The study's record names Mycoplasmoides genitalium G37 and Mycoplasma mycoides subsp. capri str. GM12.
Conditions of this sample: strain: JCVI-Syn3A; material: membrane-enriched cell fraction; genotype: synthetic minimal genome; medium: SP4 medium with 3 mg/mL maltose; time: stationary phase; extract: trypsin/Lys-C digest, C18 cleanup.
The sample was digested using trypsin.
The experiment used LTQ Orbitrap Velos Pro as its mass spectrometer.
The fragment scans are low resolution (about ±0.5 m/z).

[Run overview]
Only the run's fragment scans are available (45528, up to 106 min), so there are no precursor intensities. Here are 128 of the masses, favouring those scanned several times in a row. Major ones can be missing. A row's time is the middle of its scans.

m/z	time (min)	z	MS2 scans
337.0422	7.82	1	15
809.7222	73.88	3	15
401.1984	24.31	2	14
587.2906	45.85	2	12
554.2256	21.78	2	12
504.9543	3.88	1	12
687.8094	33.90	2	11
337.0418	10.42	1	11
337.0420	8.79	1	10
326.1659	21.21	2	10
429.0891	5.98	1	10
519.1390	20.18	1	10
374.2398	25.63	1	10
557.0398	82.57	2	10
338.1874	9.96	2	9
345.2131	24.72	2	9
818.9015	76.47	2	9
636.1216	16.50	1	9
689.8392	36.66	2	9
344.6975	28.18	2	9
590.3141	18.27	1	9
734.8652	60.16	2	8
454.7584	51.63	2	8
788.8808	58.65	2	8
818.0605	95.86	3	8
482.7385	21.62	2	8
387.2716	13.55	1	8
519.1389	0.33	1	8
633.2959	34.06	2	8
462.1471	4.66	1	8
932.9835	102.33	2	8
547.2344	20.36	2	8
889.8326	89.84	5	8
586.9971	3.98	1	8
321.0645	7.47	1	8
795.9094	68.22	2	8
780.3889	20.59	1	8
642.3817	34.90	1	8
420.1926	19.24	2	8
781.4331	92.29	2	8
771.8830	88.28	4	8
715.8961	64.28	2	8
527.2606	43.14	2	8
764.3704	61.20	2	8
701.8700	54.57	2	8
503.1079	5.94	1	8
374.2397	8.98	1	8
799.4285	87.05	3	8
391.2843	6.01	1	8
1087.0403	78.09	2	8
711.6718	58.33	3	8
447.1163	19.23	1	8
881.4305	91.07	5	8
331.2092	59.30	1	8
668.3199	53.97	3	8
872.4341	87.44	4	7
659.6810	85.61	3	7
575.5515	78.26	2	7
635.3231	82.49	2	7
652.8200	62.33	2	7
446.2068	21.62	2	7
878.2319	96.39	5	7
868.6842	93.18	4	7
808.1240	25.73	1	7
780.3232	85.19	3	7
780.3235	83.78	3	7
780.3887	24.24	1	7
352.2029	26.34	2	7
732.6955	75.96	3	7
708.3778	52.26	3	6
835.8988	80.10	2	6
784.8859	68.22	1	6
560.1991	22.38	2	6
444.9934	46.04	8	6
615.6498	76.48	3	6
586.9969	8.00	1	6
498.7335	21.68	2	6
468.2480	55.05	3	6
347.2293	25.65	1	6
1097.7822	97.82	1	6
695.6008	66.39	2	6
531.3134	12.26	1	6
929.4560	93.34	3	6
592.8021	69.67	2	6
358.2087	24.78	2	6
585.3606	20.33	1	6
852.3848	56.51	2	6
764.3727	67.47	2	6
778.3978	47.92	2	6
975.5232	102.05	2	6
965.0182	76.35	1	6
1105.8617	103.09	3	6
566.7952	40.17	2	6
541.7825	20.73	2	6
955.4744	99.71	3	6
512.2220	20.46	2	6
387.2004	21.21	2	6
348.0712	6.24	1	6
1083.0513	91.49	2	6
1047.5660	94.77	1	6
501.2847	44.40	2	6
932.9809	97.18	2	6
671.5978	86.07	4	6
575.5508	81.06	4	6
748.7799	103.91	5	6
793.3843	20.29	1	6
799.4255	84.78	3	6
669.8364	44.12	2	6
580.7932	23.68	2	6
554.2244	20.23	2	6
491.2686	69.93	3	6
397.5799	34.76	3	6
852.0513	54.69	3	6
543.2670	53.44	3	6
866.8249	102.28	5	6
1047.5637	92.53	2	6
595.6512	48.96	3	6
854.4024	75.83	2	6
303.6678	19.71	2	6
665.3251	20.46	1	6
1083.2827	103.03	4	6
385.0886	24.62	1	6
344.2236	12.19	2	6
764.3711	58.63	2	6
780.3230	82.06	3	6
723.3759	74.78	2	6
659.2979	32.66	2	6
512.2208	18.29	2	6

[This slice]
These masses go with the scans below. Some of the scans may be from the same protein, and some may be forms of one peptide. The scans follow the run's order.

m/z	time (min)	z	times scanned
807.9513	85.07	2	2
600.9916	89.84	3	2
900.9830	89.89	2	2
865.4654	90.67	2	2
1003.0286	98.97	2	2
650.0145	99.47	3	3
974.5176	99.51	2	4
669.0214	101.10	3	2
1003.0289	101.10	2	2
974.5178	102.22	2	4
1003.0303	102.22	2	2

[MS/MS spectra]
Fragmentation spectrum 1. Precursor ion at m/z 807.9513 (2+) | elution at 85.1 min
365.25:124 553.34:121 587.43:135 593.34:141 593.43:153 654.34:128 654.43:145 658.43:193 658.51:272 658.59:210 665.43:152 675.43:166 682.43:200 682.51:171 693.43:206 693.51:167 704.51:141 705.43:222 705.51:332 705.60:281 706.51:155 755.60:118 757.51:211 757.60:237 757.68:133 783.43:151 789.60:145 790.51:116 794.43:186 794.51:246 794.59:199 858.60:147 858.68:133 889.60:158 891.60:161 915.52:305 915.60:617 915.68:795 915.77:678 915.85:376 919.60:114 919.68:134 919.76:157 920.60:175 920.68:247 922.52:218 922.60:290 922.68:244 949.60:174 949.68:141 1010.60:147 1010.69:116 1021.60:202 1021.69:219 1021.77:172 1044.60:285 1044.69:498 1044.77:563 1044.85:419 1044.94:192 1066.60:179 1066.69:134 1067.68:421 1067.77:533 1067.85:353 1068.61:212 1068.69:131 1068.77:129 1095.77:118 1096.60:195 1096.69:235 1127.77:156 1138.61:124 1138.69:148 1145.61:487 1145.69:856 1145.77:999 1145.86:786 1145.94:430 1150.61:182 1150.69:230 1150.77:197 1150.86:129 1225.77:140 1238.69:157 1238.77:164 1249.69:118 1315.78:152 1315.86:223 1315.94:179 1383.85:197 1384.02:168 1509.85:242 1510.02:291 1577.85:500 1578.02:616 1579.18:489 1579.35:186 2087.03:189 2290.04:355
First choice: IGEGLTEGTVAEVLVK (confidence 0.90)
Ions assigned: 587.43 -> y5, 658.51 -> y6, 757.60 -> y7, 915.68 -> y9, 1044.77 -> y10, 1145.77 -> y11, 1315.86 -> y13, 1127.77 -> y11-H2O, 553.34 -> b6-H2O, 682.43 -> b7-H2O, 1010.60 -> b11-H2O, 1238.77 -> b13-H2O, 858.60 -> y8 or b9

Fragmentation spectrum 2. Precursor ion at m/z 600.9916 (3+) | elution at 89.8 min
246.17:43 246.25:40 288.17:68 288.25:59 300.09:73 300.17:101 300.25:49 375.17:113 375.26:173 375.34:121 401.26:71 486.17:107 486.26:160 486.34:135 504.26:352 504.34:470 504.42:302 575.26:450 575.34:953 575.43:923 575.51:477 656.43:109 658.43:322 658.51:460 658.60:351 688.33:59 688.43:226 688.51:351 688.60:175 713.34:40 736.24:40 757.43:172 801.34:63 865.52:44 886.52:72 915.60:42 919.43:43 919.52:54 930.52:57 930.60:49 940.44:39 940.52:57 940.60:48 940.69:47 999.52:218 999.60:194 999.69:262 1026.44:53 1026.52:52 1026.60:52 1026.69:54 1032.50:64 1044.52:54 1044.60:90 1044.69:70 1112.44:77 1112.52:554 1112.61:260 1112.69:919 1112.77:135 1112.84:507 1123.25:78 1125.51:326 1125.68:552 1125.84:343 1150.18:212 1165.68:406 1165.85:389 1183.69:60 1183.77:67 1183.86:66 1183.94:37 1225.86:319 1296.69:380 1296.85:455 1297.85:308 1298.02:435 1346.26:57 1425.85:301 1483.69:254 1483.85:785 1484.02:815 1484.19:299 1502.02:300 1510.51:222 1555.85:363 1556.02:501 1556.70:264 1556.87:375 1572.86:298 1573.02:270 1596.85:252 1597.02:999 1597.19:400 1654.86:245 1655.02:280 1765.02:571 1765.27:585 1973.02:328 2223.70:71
Compared with scan 1, this peptide measures about 186.06 Da heavier. Shared peaks include scan 1's y6 and y9. Moved by the same mass: that scan's y13 to 1502.02 (y15 here).
First choice: ADIGEGLTEGTVAEVLVK (confidence 0.80)
Ions assigned: 246.17 -> y2, 658.51 -> y6, 915.60 -> y9, 1502.02 -> y15, 865.52 -> y17^2, 300.17 -> b3, 486.26 -> b5, 656.43 -> b7, 886.52 -> b9, 1556.02 -> b16, 1655.02 -> b17, 757.43 -> b8 or y7, 1044.60 -> b11 or y10

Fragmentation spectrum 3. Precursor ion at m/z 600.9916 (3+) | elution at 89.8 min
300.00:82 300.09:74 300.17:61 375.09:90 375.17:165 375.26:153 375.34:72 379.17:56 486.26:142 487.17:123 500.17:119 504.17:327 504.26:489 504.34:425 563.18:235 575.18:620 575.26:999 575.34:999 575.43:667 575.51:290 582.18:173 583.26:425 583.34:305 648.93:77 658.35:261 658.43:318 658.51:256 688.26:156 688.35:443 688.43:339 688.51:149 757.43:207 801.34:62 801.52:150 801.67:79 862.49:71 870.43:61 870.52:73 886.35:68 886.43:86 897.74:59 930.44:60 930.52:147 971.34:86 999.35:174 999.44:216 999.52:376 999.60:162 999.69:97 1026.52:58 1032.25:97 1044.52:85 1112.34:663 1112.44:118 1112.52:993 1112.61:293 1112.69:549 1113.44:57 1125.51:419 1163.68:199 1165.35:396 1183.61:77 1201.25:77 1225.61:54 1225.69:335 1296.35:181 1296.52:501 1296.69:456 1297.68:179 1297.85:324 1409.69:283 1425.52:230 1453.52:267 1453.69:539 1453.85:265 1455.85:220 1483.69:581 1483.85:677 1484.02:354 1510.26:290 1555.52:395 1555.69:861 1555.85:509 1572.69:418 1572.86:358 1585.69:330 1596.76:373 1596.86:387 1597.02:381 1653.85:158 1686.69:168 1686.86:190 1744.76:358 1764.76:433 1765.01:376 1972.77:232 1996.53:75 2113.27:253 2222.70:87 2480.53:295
First choice: ADIGEGLTEGTVAEVLVK (confidence 0.55)
Ions assigned: 658.35 -> y6, 757.43 -> y7, 300.00 -> b3, 486.26 -> b5, 886.43 -> b9, 1555.69 -> b16, 563.18 -> b12-H2O^2, 1044.52 -> y10 or b11

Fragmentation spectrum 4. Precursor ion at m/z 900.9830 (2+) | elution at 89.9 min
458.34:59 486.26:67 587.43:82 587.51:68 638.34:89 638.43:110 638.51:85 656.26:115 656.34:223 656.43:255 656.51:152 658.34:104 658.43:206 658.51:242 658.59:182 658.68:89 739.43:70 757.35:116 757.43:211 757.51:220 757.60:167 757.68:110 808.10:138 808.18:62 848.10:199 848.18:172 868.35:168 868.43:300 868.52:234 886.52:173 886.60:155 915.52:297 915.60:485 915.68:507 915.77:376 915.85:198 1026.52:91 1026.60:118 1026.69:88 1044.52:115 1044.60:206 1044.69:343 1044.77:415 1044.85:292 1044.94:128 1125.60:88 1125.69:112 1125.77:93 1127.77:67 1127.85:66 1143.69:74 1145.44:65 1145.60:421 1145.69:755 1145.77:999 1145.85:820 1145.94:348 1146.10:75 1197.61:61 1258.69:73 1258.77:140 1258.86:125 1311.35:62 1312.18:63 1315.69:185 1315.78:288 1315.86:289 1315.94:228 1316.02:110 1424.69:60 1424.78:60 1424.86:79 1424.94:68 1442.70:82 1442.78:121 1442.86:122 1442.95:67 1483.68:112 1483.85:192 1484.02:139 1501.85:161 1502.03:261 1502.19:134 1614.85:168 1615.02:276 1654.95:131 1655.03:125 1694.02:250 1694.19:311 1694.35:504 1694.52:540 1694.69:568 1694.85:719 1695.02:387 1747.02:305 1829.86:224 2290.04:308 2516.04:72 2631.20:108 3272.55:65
Compared with scan 1, this peptide measures about 186.06 Da heavier. Recurring here: that scan's y5, y6, y7, y9, y10, y11 and y13.
First choice: ADIGEGLTEGTVAEVLVK (confidence 0.99)
Ions assigned: 587.43 -> y5, 658.51 -> y6, 757.68 -> y7, 915.68 -> y9, 1044.77 -> y10, 1145.77 -> y11, 1258.77 -> y12, 1315.86 -> y13, 1502.03 -> y15, 1615.02 -> y16, 808.10 -> y16^2, 486.26 -> b5, 656.43 -> b7, 757.43 -> b8, 886.52 -> b9, 1143.69 -> b12, 1442.86 -> b15, 1654.95 -> b17, 1127.77 -> y11-H2O, 1483.85 -> y15-H2O, 638.43 -> b7-H2O, 739.43 -> b8-H2O, 868.43 -> b9-H2O, 1026.60 -> b11-H2O, 1125.69 -> b12-H2O, 1197.61 -> b13-NH3, 1424.86 -> b15-H2O

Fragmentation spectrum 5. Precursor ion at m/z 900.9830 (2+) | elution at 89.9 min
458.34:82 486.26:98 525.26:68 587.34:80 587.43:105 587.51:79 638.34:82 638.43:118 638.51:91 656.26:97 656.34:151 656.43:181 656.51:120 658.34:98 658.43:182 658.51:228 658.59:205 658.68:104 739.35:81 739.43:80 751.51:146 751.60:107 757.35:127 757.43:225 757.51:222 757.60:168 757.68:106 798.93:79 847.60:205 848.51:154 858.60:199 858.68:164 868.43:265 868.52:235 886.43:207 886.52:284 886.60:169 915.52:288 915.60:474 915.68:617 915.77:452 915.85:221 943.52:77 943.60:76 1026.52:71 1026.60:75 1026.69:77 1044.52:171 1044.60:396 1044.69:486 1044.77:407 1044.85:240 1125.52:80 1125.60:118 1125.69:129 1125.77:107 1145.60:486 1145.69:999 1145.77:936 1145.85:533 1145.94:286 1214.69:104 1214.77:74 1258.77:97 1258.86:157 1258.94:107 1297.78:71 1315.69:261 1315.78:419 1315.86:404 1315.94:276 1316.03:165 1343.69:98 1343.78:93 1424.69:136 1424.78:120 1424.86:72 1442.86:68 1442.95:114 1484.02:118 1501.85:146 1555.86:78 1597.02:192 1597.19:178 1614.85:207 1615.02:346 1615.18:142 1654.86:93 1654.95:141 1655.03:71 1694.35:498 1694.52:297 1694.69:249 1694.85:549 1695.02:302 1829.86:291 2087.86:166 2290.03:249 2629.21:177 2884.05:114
The same precursor as scan 4 and at about the same time. Shared peaks include that scan's y7, y9, y10, y11, y12, y13, y15 and y16.
First choice: ADIGEGLTEGTVAEVLVK (confidence 0.99)
Ions assigned: 587.43 -> y5, 658.51 -> y6, 757.68 -> y7, 858.60 -> y8, 915.68 -> y9, 1044.69 -> y10, 1145.69 -> y11, 1258.86 -> y12, 1315.78 -> y13, 1501.85 -> y15, 751.51 -> y15^2, 1615.02 -> y16, 486.26 -> b5, 656.43 -> b7, 757.43 -> b8, 886.52 -> b9, 943.52 -> b10, 1214.69 -> b13, 1343.69 -> b14, 1442.95 -> b15, 1555.86 -> b16, 1654.95 -> b17, 1297.78 -> y13-H2O, 1597.02 -> y16-H2O, 798.93 -> y16-H2O^2, 525.26 -> b6-H2O, 638.43 -> b7-H2O, 739.35 -> b8-H2O, 868.43 -> b9-H2O, 1026.52 -> b11-H2O, 1125.69 -> b12-H2O, 1424.69 -> b15-H2O, 458.34 -> y4 or a5

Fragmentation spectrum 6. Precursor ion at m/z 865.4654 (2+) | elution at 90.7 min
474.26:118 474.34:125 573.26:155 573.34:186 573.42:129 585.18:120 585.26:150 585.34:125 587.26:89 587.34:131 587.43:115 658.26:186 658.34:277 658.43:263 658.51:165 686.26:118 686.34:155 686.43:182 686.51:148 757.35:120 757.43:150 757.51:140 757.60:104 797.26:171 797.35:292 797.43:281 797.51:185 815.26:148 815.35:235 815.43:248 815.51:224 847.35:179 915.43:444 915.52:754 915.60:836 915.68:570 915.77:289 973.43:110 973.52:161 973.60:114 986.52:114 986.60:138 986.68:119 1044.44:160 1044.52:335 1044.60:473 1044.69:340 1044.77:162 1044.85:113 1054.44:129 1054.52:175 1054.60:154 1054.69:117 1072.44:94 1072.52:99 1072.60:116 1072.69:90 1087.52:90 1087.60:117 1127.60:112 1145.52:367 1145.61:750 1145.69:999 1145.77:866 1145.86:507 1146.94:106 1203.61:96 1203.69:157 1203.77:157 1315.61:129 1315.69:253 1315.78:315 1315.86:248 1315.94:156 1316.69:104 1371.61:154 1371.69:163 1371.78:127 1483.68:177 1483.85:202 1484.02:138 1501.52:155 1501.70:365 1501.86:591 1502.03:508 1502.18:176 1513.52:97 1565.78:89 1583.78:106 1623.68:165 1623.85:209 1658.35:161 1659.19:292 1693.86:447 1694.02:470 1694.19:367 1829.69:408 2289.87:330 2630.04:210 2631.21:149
Against scan 4, this peptide measures about 71.04 Da lighter. Shared peaks include scan 4's y5, y7, y9, y10, y11, y13 and y15. Shifted by that mass: scan 4's b7 to 585.26 (b6 here), b8 to 686.43 (b7 here), b9 to 815.43 (b8 here), b12 to 1072.60 (b11 here), b15 to 1371.69 (b14 here).
First choice: DIGEGLTEGTVAEVLVK (confidence 0.99)
Ions assigned: 587.34 -> y5, 757.43 -> y7, 915.60 -> y9, 1044.60 -> y10, 1145.69 -> y11, 573.34 -> y11^2, 1315.78 -> y13, 1501.86 -> y15, 585.26 -> b6, 686.43 -> b7, 815.43 -> b8, 973.52 -> b10, 1072.60 -> b11, 1371.69 -> b14, 1583.78 -> b16, 1127.60 -> y11-H2O, 1483.85 -> y15-H2O, 797.35 -> b8-H2O, 1054.52 -> b11-H2O, 1565.78 -> b16-H2O, 658.26 -> y6 or a7

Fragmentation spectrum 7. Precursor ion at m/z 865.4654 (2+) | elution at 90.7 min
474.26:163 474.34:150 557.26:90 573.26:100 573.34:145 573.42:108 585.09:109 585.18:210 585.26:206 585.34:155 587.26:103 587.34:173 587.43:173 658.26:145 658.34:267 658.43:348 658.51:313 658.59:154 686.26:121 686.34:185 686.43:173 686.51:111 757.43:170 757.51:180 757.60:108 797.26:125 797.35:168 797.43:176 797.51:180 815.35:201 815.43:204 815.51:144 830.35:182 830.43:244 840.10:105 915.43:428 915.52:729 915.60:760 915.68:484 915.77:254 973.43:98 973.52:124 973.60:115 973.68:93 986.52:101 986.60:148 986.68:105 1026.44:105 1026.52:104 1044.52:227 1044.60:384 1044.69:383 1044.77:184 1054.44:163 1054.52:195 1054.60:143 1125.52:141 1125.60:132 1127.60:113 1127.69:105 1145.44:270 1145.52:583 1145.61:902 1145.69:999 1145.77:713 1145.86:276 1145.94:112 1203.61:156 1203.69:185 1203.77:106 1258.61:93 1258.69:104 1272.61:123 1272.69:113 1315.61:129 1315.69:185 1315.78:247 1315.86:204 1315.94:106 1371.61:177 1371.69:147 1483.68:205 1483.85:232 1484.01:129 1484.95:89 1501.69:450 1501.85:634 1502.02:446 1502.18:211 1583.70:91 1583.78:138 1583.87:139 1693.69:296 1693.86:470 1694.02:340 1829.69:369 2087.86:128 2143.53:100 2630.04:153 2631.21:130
Same precursor as scan 6 and at about the same time. The peaks in common include that scan's y5, y7, y9, y10, y11, y11^2, y13 and y15.
First choice: DIGEGLTEGTVAEVLVK (confidence 0.99)
Ions assigned: 587.34 -> y5, 658.43 -> y6, 757.51 -> y7, 915.60 -> y9, 1044.60 -> y10, 1145.69 -> y11, 573.34 -> y11^2, 1258.69 -> y12, 1315.78 -> y13, 1501.85 -> y15, 585.18 -> b6, 686.34 -> b7, 815.43 -> b8, 973.52 -> b10, 1272.61 -> b13, 1371.61 -> b14, 1583.87 -> b16, 1026.52 -> y10-H2O, 1127.60 -> y11-H2O, 1483.85 -> y15-H2O, 797.51 -> b8-H2O, 1054.52 -> b11-H2O, 1125.52 -> b12-H2O, 557.26 -> a6

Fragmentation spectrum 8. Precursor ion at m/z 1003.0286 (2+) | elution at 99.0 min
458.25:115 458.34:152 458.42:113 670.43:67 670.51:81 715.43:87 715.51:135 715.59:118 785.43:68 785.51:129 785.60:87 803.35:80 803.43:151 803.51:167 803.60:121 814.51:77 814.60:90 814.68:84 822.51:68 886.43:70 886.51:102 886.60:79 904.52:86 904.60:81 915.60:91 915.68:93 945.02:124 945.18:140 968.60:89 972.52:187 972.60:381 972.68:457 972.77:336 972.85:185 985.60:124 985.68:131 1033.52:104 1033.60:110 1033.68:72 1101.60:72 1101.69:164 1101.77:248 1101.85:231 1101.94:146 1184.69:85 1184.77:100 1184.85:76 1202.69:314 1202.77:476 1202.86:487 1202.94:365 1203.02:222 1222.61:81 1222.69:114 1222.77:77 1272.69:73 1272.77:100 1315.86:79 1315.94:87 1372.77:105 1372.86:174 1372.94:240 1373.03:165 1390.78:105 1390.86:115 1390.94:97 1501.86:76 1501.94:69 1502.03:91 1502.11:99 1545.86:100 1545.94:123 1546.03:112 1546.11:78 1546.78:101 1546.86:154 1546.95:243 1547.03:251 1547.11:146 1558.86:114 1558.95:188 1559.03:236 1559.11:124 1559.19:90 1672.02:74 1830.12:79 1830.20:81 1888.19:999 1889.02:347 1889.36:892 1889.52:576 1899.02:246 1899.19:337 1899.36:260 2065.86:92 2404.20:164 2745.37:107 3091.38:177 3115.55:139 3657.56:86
First choice: FADIGEGLTEGTVAE(cam)VLVK (confidence 0.40)
Ions assigned: 458.34 -> y4, 715.51 -> y6, 814.60 -> y7, 915.68 -> y8, 972.68 -> y9, 1101.77 -> y10, 1202.86 -> y11, 1315.94 -> y12, 1372.94 -> y13, 1502.11 -> y14, 1559.03 -> y15, 1672.02 -> y16, 803.51 -> b8, 904.52 -> b9, 1033.60 -> b10, 1184.77 -> y11-H2O, 785.51 -> b8-H2O, 886.51 -> b9-H2O, 1272.77 -> b13-H2O

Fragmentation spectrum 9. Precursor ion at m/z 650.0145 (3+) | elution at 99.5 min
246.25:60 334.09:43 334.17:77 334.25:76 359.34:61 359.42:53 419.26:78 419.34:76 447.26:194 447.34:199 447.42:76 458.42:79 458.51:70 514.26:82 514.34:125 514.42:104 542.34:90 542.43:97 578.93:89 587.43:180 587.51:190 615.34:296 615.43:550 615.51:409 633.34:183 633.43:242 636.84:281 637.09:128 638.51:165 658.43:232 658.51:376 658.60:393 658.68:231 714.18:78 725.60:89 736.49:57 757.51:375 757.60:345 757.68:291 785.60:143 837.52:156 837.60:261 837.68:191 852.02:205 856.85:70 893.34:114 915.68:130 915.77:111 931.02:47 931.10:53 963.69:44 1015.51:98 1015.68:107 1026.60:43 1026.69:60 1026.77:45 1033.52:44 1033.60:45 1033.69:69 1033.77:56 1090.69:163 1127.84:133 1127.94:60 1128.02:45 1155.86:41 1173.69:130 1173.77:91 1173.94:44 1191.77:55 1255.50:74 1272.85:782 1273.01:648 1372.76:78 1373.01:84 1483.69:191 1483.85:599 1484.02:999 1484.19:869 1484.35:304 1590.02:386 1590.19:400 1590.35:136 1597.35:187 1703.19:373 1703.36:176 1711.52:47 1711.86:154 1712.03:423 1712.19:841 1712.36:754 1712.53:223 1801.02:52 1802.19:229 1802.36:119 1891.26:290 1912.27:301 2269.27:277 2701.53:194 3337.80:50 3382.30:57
Against scan 4, this peptide measures about 147.07 Da heavier. The peaks in common include that scan's y5, y6, y7 and y9. Moved by the same mass: scan 4's b5 to 633.43 (b6 here), b9 to 1033.69 (b10 here), b15 to 1590.19 (b16 here), b17 to 1802.19 (b18 here).
First choice: FADIGEGLTEGTVAEVLVK (confidence 0.99)
Ions assigned: 246.25 -> y2, 359.34 -> y3, 587.51 -> y5, 658.60 -> y6, 757.51 -> y7, 915.68 -> y9, 1801.02 -> y18, 334.17 -> b3, 447.34 -> b4, 633.43 -> b6, 1033.69 -> b10, 1090.69 -> b11, 1191.77 -> b12, 1590.19 -> b16, 1703.19 -> b17, 852.02 -> b17^2, 1802.19 -> b18, 1026.69 -> y10-H2O, 514.26 -> y10-H2O^2, 1127.84 -> y11-H2O, 714.18 -> y14-H2O^2, 856.85 -> y17-H2O^2, 615.43 -> b6-H2O, 785.60 -> b8-H2O, 1015.68 -> b10-H2O, 1173.69 -> b12-H2O, 1272.85 -> b13-H2O, 636.84 -> b13-H2O^2, 419.26 -> a4

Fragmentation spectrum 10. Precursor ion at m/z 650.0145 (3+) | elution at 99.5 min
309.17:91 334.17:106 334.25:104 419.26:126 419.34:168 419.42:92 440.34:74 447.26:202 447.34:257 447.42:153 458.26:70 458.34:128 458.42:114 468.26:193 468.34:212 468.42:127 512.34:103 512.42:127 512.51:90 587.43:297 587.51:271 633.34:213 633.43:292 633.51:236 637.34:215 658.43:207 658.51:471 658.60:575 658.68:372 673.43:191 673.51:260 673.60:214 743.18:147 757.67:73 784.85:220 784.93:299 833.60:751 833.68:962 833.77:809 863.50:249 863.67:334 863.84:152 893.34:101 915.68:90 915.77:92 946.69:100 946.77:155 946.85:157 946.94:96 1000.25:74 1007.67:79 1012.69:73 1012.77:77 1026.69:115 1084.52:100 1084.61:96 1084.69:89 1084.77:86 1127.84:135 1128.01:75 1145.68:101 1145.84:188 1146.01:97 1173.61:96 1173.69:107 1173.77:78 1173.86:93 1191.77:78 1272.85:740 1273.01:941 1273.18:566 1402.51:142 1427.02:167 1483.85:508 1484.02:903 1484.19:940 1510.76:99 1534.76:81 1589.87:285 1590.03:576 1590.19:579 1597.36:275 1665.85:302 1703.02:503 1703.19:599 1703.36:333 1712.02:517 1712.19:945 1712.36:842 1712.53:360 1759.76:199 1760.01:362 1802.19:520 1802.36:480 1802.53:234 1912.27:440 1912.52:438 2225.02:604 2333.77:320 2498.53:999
The same precursor as scan 9 and at about the same time. Recurring here: scan 9's b6, b12, b16, b17, b18, y6, y7 and y9.
First choice: FADIGEGLTEGTVAEVLVK (confidence 0.99)
Ions assigned: 658.68 -> y6, 757.67 -> y7, 915.77 -> y9, 1145.84 -> y11, 334.17 -> b3, 447.34 -> b4, 633.43 -> b6, 1191.77 -> b12, 1590.19 -> b16, 1703.19 -> b17, 1802.19 -> b18, 440.34 -> y4-H2O, 1127.84 -> y11-H2O, 1427.02 -> y14-H2O, 1173.69 -> b12-H2O, 419.42 -> a4, 458.34 -> y4 or y9^2, 587.43 -> y5 or b12-H2O^2

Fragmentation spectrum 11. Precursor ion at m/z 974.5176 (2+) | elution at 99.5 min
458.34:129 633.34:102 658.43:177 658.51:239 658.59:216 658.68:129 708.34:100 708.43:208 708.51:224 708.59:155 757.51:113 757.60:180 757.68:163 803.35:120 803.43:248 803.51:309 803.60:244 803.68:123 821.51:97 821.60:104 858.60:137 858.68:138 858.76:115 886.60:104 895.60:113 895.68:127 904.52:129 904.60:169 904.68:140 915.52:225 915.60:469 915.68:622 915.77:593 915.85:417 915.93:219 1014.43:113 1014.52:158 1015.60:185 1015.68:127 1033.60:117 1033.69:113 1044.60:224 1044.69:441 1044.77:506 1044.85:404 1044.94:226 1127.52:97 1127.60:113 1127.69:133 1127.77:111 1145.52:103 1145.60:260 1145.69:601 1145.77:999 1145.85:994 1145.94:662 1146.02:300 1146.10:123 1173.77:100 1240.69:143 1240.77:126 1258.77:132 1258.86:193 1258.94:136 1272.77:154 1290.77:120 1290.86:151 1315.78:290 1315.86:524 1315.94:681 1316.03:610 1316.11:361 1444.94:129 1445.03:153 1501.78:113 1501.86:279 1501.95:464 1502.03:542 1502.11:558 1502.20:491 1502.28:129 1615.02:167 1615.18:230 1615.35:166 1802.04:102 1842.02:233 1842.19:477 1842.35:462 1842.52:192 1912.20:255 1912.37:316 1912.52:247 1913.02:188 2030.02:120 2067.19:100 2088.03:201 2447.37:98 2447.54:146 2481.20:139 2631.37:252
Same neutral mass as scan 9, in a different charge state and at about the same time. Shared peaks include scan 9's b6, b10, b18, y6, y7 and y9.
First choice: FADIGEGLTEGTVAEVLVK (confidence 0.90)
Ions assigned: 658.51 -> y6, 757.60 -> y7, 858.68 -> y8, 915.68 -> y9, 1044.77 -> y10, 1145.77 -> y11, 1258.86 -> y12, 1315.94 -> y13, 1445.03 -> y14, 1502.11 -> y15, 1615.18 -> y16, 633.34 -> b6, 803.51 -> b8, 904.60 -> b9, 1033.60 -> b10, 1290.86 -> b13, 1802.04 -> b18, 1127.77 -> y11-H2O, 886.60 -> b9-H2O, 1015.60 -> b10-H2O, 1173.77 -> b12-H2O, 1272.77 -> b13-H2O, 458.34 -> y4 or y9^2

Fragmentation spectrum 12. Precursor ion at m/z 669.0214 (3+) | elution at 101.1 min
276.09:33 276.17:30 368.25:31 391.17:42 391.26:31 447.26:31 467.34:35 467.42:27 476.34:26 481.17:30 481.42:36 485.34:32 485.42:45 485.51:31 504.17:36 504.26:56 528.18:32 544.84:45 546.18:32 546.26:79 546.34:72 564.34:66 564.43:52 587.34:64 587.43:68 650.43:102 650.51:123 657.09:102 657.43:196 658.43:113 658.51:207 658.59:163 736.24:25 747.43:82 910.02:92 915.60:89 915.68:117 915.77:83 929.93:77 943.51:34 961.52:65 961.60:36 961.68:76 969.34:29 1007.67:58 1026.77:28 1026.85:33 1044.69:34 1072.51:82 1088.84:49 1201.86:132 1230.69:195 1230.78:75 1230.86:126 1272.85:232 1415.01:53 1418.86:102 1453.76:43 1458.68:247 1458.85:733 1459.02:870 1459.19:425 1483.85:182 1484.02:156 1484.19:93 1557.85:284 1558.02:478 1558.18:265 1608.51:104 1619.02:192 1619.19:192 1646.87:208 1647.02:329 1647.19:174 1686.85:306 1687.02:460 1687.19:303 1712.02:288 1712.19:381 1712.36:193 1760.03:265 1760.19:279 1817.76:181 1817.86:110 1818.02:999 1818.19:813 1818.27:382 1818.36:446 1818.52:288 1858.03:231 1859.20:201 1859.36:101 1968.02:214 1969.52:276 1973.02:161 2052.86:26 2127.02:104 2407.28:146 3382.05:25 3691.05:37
First choice: (cam)-FADIGEGLTEGTVAEVLVK (confidence 0.40)
Ions assigned: 587.43 -> y5, 915.68 -> y9, 1044.69 -> y10, 276.09 -> b2, 391.17 -> b3, 504.26 -> b4, 747.43 -> b7, 961.68 -> b9, 481.42 -> b9^2, 546.18 -> b10^2, 1418.86 -> b14, 1647.02 -> b16, 1760.19 -> b17, 1859.36 -> b18, 929.93 -> b18^2, 1026.85 -> y10-H2O, 564.34 -> y11-H2O^2, 1484.02 -> y15-H2O, 1712.02 -> y17-H2O, 943.51 -> b9-H2O, 1072.51 -> b10-H2O, 1230.69 -> b12-H2O, 476.34 -> a4, 658.51 -> y6 or y13^2

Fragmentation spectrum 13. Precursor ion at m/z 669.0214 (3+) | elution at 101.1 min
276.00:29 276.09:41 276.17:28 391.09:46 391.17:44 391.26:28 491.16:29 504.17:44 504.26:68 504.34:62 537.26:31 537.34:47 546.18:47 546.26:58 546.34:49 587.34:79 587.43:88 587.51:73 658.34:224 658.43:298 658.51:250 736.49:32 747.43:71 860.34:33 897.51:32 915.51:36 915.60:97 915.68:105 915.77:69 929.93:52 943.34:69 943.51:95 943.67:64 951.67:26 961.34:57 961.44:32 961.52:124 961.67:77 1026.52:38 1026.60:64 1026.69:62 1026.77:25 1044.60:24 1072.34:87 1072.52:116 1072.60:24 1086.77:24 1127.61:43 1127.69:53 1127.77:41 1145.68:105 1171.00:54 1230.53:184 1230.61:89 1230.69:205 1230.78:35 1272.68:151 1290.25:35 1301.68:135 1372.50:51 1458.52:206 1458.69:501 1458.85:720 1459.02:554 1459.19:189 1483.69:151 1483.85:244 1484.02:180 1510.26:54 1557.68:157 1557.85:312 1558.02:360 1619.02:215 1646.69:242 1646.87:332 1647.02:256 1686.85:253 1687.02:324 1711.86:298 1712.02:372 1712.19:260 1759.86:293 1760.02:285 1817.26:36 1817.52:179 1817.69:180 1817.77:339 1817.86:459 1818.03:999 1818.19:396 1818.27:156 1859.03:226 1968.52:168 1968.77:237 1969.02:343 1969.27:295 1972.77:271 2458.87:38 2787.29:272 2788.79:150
First choice: (cam)-FADIGEGLTEGTVAEVLVK (confidence 0.40)
Ions assigned: 587.43 -> y5, 658.51 -> y6, 915.68 -> y9, 1044.60 -> y10, 1145.68 -> y11, 276.09 -> b2, 391.09 -> b3, 504.26 -> b4, 747.43 -> b7, 860.34 -> b8, 961.52 -> b9, 546.18 -> b10^2, 1646.87 -> b16, 1759.86 -> b17, 1859.03 -> b18, 929.93 -> b18^2, 1026.60 -> y10-H2O, 1127.69 -> y11-H2O, 1483.85 -> y15-H2O, 943.51 -> b9-H2O, 1072.52 -> b10-H2O, 1230.69 -> b12-H2O

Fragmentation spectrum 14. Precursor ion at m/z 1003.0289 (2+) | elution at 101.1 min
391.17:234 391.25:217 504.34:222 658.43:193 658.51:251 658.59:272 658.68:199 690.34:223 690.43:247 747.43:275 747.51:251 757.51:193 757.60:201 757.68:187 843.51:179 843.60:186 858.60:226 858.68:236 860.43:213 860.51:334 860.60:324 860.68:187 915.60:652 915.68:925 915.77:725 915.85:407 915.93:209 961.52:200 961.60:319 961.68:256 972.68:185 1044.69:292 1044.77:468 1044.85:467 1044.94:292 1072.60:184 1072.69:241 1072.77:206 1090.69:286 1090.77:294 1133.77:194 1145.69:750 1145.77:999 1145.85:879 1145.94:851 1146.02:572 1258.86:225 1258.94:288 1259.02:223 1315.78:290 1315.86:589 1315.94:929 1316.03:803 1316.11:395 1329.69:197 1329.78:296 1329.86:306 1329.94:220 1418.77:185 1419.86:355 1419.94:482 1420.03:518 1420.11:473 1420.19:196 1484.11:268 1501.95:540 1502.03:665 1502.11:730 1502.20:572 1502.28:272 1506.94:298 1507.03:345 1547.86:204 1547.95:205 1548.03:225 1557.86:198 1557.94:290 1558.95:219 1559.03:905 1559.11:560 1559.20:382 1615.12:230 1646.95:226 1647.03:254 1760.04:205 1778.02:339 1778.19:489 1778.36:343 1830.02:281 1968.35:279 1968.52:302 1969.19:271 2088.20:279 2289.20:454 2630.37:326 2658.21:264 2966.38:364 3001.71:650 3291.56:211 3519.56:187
First choice: (cam)-FADIGEGLTEGTVAEVLVK (confidence 0.40)
Ions assigned: 658.59 -> y6, 757.60 -> y7, 858.68 -> y8, 915.68 -> y9, 1044.77 -> y10, 1145.77 -> y11, 1258.94 -> y12, 1315.94 -> y13, 1502.11 -> y15, 1615.12 -> y16, 391.17 -> b3, 504.34 -> b4, 690.43 -> b6, 747.43 -> b7, 860.51 -> b8, 961.60 -> b9, 1090.77 -> b10, 1418.77 -> b14, 1548.03 -> b15, 1647.03 -> b16, 1760.04 -> b17, 1484.11 -> y15-H2O, 843.60 -> b8-NH3, 1072.69 -> b10-H2O, 1329.86 -> b13-H2O

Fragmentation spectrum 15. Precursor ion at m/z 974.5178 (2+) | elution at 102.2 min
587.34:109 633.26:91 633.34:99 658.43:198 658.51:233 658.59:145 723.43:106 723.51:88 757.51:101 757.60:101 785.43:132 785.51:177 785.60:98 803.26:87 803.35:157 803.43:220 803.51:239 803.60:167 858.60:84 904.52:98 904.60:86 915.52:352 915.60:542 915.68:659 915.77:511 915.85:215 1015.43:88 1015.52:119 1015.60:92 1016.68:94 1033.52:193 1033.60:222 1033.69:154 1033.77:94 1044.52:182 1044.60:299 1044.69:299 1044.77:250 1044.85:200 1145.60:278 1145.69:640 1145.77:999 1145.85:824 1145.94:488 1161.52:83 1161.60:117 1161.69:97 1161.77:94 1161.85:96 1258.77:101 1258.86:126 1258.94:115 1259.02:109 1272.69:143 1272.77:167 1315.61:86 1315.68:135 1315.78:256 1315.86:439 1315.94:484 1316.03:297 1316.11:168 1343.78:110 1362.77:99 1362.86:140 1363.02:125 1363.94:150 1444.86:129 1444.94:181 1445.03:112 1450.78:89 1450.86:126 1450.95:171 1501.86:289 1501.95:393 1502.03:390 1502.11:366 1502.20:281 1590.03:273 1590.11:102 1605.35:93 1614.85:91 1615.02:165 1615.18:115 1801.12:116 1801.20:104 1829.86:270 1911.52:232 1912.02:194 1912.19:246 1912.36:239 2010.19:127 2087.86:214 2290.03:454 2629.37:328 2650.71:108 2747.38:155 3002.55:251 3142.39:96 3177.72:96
Same precursor as scan 11, but 3 min later. Recurring here: that scan's y9, y10, y11, y12, y13, y14, y15 and y16.
First choice: FADIGEGLTEGTVAEVLVK (confidence 0.90)
Ions assigned: 587.34 -> y5, 658.51 -> y6, 757.51 -> y7, 858.60 -> y8, 915.68 -> y9, 1044.69 -> y10, 1145.77 -> y11, 1258.86 -> y12, 1315.94 -> y13, 1444.94 -> y14, 1501.95 -> y15, 1615.02 -> y16, 1801.12 -> y18, 633.34 -> b6, 803.51 -> b8, 904.52 -> b9, 1033.60 -> b10, 1590.03 -> b16, 785.51 -> b8-H2O, 1015.52 -> b10-H2O, 1272.77 -> b13-H2O, 1343.78 -> b14-H2O

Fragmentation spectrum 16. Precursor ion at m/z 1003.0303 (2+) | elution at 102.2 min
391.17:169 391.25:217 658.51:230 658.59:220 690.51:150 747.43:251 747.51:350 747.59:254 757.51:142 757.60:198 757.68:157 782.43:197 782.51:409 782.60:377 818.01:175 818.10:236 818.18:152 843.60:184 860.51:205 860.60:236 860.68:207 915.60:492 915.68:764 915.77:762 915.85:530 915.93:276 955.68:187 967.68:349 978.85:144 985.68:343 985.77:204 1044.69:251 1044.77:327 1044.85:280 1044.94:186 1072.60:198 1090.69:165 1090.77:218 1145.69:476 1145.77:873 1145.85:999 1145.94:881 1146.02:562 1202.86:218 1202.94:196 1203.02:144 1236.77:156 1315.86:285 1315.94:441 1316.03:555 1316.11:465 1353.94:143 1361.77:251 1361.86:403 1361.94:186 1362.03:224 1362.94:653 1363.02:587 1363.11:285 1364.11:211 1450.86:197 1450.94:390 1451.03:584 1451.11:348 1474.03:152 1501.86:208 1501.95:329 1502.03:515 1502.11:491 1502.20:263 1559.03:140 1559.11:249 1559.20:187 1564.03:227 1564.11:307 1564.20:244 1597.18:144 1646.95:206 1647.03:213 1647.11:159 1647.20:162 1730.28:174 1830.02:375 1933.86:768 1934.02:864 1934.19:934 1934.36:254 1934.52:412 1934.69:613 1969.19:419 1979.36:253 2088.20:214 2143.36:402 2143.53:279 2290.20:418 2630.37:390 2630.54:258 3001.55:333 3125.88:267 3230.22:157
First choice: (cam)-FADIGEGLTEGTVAEVLVK (confidence 0.35)
Ions assigned: 658.51 -> y6, 757.60 -> y7, 915.68 -> y9, 1044.77 -> y10, 1145.85 -> y11, 1316.03 -> y13, 1502.03 -> y15, 1730.28 -> y17, 391.25 -> b3, 690.51 -> b6, 747.51 -> b7, 860.60 -> b8, 1090.77 -> b10, 1647.03 -> b16, 1597.18 -> y16-H2O, 843.60 -> b8-NH3, 1072.60 -> b10-H2O

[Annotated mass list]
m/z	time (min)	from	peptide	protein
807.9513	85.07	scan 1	IGEGLTEGTVAEVLVK	lpdA
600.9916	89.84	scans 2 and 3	ADIGEGLTEGTVAEVLVK (uncertain)	lpdA, if the peptide is right
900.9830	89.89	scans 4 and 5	ADIGEGLTEGTVAEVLVK	lpdA
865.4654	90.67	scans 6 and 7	DIGEGLTEGTVAEVLVK	lpdA
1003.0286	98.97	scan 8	FADIGEGLTEGTVAE(cam)VLVK (only a guess)	lpdA, if the peptide is right
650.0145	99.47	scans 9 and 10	FADIGEGLTEGTVAEVLVK	lpdA
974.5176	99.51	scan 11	FADIGEGLTEGTVAEVLVK	lpdA
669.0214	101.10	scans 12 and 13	(cam)-FADIGEGLTEGTVAEVLVK (only a guess)	lpdA, if the peptide is right
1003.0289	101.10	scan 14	(cam)-FADIGEGLTEGTVAEVLVK (only a guess)	lpdA, if the peptide is right
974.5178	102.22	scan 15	FADIGEGLTEGTVAEVLVK	lpdA
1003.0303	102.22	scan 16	(cam)-FADIGEGLTEGTVAEVLVK (only a guess)	lpdA, if the peptide is right

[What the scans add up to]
- Scans 1, 4, 5, 6, 7, 9, 10, 11 and 15: 4 peptides of Dihydrolipoyl dehydrogenase (lpdA, A0AAE2EIN0, Mycoplasma mycoides). These scans cover residues 6-24 of its 595 residues. Scans 2, 3, 8, 12, 13, 14 and 16 may belong here too.